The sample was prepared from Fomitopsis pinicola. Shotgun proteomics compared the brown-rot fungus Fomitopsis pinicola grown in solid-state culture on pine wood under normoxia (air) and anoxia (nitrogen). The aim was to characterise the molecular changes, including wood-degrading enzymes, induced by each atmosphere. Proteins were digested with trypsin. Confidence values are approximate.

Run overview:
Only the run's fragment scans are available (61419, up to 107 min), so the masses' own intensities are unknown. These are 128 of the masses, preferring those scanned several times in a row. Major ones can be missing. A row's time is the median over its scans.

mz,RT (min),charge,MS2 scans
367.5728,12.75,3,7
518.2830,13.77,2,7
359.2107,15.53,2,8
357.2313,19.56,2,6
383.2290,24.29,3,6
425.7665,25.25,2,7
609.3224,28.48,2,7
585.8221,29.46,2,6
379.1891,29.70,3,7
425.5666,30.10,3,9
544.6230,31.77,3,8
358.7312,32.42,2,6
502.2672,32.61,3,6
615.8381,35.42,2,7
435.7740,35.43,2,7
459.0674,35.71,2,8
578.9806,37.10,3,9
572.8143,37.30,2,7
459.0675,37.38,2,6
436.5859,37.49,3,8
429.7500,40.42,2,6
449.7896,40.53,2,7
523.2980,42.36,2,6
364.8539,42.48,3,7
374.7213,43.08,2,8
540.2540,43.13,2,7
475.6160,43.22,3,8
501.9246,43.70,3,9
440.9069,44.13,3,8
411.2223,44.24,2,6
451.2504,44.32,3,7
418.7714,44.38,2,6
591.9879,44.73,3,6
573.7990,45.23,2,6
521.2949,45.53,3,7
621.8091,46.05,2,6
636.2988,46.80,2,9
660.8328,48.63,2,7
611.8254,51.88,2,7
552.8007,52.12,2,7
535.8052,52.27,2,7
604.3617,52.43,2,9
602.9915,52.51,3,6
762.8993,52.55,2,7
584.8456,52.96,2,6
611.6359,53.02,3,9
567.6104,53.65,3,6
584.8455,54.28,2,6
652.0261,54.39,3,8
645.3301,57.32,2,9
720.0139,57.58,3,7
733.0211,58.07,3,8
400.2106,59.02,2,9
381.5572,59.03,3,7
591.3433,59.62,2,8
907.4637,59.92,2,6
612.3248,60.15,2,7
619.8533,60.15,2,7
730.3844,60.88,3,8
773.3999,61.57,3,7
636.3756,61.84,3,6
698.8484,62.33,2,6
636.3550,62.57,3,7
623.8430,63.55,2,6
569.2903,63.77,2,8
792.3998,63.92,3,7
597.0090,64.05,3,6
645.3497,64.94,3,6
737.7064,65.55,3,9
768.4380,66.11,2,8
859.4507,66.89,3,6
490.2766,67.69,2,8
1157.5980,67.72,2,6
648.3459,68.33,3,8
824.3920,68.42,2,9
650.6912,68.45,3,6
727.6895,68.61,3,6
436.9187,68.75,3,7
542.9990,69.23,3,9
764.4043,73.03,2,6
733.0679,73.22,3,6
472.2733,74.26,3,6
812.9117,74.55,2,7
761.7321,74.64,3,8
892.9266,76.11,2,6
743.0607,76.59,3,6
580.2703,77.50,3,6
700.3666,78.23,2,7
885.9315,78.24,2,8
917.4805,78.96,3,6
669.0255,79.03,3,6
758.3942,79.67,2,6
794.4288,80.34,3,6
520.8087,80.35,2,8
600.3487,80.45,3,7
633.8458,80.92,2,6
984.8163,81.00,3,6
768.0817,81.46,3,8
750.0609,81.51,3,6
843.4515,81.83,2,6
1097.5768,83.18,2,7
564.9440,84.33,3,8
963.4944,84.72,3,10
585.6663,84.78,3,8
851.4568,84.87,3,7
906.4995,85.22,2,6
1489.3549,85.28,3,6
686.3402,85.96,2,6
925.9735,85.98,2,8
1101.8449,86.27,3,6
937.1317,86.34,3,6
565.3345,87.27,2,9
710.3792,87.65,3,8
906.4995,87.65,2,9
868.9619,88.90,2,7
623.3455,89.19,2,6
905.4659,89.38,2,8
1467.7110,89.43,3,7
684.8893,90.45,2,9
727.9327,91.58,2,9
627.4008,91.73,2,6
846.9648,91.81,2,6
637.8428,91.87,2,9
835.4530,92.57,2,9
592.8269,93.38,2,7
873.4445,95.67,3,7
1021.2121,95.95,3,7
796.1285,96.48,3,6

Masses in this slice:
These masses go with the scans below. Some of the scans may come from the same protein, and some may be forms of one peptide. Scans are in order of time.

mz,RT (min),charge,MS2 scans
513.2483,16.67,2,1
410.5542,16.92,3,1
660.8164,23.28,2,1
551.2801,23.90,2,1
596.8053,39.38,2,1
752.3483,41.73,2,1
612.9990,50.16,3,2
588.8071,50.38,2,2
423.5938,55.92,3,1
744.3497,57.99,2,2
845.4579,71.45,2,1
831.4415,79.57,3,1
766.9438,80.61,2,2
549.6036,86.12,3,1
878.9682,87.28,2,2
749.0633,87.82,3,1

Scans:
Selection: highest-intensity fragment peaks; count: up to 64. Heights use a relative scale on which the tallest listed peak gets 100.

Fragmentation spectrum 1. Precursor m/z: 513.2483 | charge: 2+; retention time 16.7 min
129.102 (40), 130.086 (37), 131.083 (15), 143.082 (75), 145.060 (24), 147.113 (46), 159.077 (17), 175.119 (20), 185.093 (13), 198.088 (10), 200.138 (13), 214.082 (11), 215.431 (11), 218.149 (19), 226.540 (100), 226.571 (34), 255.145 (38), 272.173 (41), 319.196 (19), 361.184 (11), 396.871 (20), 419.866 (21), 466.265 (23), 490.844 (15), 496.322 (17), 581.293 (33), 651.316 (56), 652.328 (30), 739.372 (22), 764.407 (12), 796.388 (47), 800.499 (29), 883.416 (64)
What it could be:
1. AASGSADFTAK, probability 99%
Peak annotations:
147.113	y1
218.149	y2
319.196	y3
466.265	y4
581.293	y5
652.328	y6
796.388	y8
883.416	y9
143.082	b2
129.102	y1-H2O
130.086	y1-NH3
200.138	y2-H2O
361.184	y7-H2O++
131.083	int AS-CO
145.060	int SG
159.077	int AS

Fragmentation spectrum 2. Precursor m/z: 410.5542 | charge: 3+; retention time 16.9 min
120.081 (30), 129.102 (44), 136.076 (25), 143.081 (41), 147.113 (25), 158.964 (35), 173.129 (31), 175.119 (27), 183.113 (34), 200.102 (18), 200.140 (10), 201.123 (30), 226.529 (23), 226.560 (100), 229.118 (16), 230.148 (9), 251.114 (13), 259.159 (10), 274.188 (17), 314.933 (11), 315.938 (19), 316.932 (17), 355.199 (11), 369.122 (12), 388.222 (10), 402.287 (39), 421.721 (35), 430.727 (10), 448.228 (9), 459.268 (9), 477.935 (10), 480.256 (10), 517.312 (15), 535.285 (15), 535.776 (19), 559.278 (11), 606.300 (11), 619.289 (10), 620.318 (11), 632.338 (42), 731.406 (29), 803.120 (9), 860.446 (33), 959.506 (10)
What it could be:
1. AAQVEVDDVRK, probability 99%
Peak annotations:
147.113	y1
402.287	y3
517.312	y4
259.159	y4++
632.338	y5
731.406	y6
860.446	y7
430.727	y7++
959.506	y8
480.256	y8++
143.081	b2
129.102	y1-H2O
421.721	y7-H2O++
535.285	y9-H2O++
535.776	y9-NH3++

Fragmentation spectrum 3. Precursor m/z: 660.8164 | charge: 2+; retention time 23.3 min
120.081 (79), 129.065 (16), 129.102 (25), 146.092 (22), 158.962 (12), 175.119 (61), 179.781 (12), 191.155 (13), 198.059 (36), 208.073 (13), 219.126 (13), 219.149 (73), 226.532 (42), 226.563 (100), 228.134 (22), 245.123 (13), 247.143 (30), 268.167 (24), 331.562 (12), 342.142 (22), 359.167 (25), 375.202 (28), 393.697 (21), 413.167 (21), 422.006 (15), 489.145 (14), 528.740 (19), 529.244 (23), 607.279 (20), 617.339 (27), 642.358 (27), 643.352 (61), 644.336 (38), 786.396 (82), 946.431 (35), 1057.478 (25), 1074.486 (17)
What it could be:
1. FVQC[Carbamidomethyl]PEGEVQK, probability 90%
Peak annotations:
786.396	y7
393.697	y7++
946.431	y8
1074.486	y9
247.143	b2
375.202	b3
129.102	y1-H2O
528.740	y9-H2O++
219.149	a2
413.167	int PEGE
120.081	imm F
529.244	y9-H2O++ iso1

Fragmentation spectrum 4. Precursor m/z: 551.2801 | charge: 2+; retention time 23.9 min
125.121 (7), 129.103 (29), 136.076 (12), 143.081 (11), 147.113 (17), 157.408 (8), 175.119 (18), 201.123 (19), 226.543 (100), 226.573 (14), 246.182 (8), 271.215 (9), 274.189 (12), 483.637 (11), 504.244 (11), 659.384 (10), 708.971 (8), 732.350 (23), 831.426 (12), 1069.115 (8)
Compared with scan 2, this peptide measures about 128.10 Da lighter. The peaks in common include scan 2's b2. Shifted by that mass: that scan's y3 to 274.189 (y2 here), y5 to 504.244 (y4 here), y7 to 732.350 (y6 here), y8 to 831.426 (y7 here).
What it could be:
1. AAQVEVDDVR, probability 99%
Peak annotations:
175.119	y1
274.189	y2
504.244	y4
732.350	y6
831.426	y7
143.081	b2

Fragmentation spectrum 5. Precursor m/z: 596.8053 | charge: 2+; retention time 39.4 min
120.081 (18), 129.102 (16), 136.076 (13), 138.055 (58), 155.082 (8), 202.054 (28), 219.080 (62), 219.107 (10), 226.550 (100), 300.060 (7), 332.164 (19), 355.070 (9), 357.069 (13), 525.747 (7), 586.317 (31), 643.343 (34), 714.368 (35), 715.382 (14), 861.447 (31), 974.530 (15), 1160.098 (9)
What it could be:
1. AM[Oxidation]LFAGPPSTGK, probability 90%
Peak annotations:
586.317	y6
643.343	y7
861.447	y9
974.530	y10
219.080	b2
332.164	b3
129.102	y1-H2O
155.082	b2-CH4SO
120.081	imm F

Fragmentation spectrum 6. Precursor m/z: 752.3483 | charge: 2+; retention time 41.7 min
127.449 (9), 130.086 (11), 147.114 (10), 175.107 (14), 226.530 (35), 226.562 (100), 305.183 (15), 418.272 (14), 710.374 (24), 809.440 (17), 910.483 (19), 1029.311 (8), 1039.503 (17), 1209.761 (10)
What it could be:
1. TTDM[Oxidation]ETVYELGTK, probability 99%
Peak annotations:
147.114	y1
305.183	y3
418.272	y4
710.374	y6
809.440	y7
910.483	y8
130.086	y1-NH3
175.107	a2

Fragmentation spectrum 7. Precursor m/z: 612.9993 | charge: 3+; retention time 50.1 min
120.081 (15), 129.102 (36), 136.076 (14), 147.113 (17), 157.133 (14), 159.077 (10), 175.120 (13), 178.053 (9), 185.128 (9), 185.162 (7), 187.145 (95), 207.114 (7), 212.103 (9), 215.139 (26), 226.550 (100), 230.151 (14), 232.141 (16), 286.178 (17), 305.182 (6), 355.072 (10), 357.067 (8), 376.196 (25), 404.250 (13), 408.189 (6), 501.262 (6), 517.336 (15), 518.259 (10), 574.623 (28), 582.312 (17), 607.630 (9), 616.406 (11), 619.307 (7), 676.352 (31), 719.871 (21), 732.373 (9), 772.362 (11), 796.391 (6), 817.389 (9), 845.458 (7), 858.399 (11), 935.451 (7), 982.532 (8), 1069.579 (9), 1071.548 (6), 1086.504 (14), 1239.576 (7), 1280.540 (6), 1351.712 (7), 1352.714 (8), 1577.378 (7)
What it could be:
1. TIALSPNASHLLTGGQEK, probability 99%
Peak annotations:
147.113	y1
518.259	y5
619.307	y6
982.532	y9
1069.579	y10
1351.712	y13
676.352	y13++
719.871	y14++
215.139	b2
286.178	b3
129.102	y1-H2O
187.145	a2
1352.714	y13 iso1

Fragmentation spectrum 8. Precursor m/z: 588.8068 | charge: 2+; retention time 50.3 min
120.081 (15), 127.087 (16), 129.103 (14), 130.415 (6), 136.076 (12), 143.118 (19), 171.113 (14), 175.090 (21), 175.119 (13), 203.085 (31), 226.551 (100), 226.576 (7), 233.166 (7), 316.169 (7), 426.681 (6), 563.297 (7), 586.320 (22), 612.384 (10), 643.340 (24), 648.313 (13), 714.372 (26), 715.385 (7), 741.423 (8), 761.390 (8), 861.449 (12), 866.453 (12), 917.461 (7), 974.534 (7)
Relative to scan 5, this peptide measures about 16.00 Da lighter. The peaks in common include that scan's y6, y7, y9 and y10. Shifted by that mass: scan 5's b2 to 203.085, b3 to 316.169.
What it could be:
1. AMLFAGPPSTGK, probability 90%
Peak annotations:
586.320	y6
643.340	y7
714.372	y8
861.449	y9
974.534	y10
203.085	b2
316.169	b3
129.103	y1-H2O
175.090	a2
120.081	imm F

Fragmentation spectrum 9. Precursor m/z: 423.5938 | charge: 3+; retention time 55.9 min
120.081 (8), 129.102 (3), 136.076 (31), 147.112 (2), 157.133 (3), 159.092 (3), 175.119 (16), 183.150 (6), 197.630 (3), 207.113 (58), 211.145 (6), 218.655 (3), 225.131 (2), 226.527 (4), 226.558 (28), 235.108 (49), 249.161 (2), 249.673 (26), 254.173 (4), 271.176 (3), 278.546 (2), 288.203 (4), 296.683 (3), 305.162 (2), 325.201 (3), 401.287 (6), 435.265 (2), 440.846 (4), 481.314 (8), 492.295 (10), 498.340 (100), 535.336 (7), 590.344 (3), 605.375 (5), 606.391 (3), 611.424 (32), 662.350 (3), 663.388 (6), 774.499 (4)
What it could be:
1. HLSRYLPIIR at M+1, probability 98%
Peak annotations:
175.119	y1
288.203	y2
401.287	y3
498.340	y4
249.673	y4++
611.424	y5
271.176	y2-NH3
481.314	y4-NH3
183.150	int LP-CO
211.145	int LP
136.076	imm Y

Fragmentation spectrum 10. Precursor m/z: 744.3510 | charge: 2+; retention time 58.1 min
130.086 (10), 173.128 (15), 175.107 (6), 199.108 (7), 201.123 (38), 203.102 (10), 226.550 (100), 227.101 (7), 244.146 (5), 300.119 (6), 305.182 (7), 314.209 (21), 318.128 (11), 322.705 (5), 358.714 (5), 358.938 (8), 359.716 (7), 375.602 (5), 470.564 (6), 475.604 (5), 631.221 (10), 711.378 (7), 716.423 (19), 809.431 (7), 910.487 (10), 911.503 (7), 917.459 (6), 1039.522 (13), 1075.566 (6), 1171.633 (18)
Relative to scan 6, the neutral mass is about 15.99 Da lighter. Shared peaks include that scan's y3, y7 and y8.
What it could be:
1. TTDMETVYELGTK, probability 99%
Peak annotations:
305.182	y3
809.431	y7
910.487	y8
1039.522	y9
203.102	b2
318.128	b3
130.086	y1-NH3
300.119	b3-H2O
175.107	a2

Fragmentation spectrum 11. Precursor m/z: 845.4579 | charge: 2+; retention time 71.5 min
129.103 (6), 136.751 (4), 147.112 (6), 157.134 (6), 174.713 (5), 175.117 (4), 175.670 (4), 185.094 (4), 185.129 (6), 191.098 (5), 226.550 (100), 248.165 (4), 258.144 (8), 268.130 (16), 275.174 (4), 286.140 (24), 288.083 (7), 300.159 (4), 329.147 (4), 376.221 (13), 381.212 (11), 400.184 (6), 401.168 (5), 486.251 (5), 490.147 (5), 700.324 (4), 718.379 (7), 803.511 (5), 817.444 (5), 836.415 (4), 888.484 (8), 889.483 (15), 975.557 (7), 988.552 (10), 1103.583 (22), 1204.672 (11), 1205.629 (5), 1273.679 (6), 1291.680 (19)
What it could be:
1. [Acetyl]-AATISTGATELRDITK, probability 90%
Peak annotations:
147.112	y1
248.165	y2
975.557	y8
1204.672	y11
1291.680	y12
185.094	b2
286.140	b3
486.251	b5
129.103	y1-H2O
1273.679	y12-H2O
268.130	b3-H2O
381.212	b4-H2O
258.144	a3
Looks chimeric with: LADDGLDVAVNDITQK, charge 2, m/z 843.93; its peaks: b2 185.129, y2 275.174, b3 300.159, y3 376.221, b7 700.324, y6 718.379, y7 817.444, y8 888.484

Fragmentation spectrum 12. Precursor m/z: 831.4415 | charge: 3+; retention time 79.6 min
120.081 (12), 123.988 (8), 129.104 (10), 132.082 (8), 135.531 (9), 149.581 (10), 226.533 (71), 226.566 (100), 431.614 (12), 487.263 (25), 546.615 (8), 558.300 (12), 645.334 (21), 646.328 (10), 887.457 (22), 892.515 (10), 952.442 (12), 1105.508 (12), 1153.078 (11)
What it could be:
1. KLTTSLTFPSPITSMELSAPTNR, probability 60%
2. other, probability 40%
Peak annotations:
487.263	y4
558.300	y5
645.334	y6
887.457	y8
892.515	b8
120.081	imm F

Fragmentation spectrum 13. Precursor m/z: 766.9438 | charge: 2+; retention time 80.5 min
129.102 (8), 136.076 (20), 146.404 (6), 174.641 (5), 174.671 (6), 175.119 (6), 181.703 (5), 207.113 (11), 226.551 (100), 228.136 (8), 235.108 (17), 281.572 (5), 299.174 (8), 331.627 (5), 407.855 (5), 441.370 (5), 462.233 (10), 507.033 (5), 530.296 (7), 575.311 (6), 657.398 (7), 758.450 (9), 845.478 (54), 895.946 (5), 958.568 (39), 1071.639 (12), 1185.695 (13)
What it could be:
1. YALNLISTAQVIAR, probability 99%
Peak annotations:
175.119	y1
657.398	y6
758.450	y7
845.478	y8
958.568	y9
1071.639	y10
1185.695	y11
235.108	b2
462.233	b4
575.311	b5
207.113	a2
228.136	int LN
136.076	imm Y

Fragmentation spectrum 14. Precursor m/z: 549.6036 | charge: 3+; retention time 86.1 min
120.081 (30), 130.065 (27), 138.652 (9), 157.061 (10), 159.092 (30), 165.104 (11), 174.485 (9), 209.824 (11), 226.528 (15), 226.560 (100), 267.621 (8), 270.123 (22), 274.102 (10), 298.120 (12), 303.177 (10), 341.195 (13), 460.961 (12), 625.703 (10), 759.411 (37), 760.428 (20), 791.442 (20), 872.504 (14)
What it could be:
1. EWTGDWIGTFIGHK, probability 60%
2. other, probability 40%
Peak annotations:
341.195	y3
759.411	y7
872.504	y8
298.120	b2-H2O
274.102	int TGD
120.081	imm F
159.092	imm W

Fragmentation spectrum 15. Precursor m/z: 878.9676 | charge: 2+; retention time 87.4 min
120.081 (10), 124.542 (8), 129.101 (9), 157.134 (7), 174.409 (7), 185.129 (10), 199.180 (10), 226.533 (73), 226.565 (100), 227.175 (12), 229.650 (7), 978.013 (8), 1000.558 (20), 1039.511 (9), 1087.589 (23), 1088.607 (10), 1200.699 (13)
What it could be:
1. ALENELSPLVIMASNR, probability 90%
Peak annotations:
1000.558	y9
1087.589	y10
1200.699	y11
185.129	b2
157.134	a2

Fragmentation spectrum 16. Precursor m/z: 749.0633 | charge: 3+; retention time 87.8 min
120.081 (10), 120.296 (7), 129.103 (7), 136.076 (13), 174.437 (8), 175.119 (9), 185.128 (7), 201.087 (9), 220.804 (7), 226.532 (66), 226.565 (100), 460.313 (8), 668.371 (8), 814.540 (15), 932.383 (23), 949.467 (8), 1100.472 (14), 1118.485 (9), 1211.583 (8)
What it could be:
1. IRC[Carbamidomethyl]EEEDVSLAEGALIVLTK, probability 60%
2. other, probability 40%
Peak annotations:
460.313	y4
814.540	y8
932.383	b7
1118.485	b9
129.103	y1-H2O
1100.472	b9-H2O

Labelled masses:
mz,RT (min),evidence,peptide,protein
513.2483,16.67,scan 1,AASGSADFTAK,Serine-threonine kinase receptor-associated protein (S8EP15)
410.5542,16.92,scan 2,AAQVEVDDVRK,RuvB-like helicase (S8FCW8)
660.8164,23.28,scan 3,FVQC[Carbamidomethyl]PEGEVQK,RuvB-like helicase (S8FCW8)
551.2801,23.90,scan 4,AAQVEVDDVR,RuvB-like helicase (S8FCW8)
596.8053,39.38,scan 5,AM[Oxidation]LFAGPPSTGK,RuvB-like helicase (S8FCW8)
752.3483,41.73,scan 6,TTDM[Oxidation]ETVYELGTK,RuvB-like helicase (S8FCW8)
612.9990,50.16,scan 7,TIALSPNASHLLTGGQEK,Serine-threonine kinase receptor-associated protein (S8EP15)
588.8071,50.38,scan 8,AMLFAGPPSTGK,RuvB-like helicase (S8FCW8)
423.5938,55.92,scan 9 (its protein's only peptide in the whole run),HLSRYLPIIR at M+1,Phenylalanine--tRNA ligase beta subunit (A0A165U4R9) (rests on one peptide)
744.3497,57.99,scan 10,TTDMETVYELGTK,RuvB-like helicase (S8FCW8)
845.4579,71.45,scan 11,[Acetyl]-AATISTGATELRDITK,RuvB-like helicase (S8FCW8)
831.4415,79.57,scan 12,KLTTSLTFPSPITSMELSAPTNR (uncertain),"Serine-threonine kinase receptor-associated protein (S8EP15), if the peptide is right"
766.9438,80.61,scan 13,YALNLISTAQVIAR,RuvB-like helicase (S8FCW8)
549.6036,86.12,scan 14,EWTGDWIGTFIGHK (uncertain),"Serine-threonine kinase receptor-associated protein (S8EP15), if the peptide is right"
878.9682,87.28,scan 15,ALENELSPLVIMASNR,RuvB-like helicase (S8FCW8)
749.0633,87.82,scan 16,IRC[Carbamidomethyl]EEEDVSLAEGALIVLTK (uncertain),"RuvB-like helicase (S8FCW8), if the peptide is right"

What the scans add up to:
- Scans 1 and 7: 2 peptides of Serine-threonine kinase receptor-associated protein (FOMPIDRAFT_41601, S8EP15, Fomitopsis schrenkii). These scans cover residues 77-87 and 108-125 of its 322 residues. Scans 12 and 14 may belong here too.
- Scans 2, 3, 4, 5, 6, 8, 10, 11, 13 and 15: 8 peptides of RuvB-like helicase (FOMPIDRAFT_1030917, S8FCW8, Fomitopsis schrenkii). These scans cover residues 2-17, 71-82, 163-175, 222-232, 313-328, 399-412 and 416-426 of its 465 residues. Scan 16 may belong here too.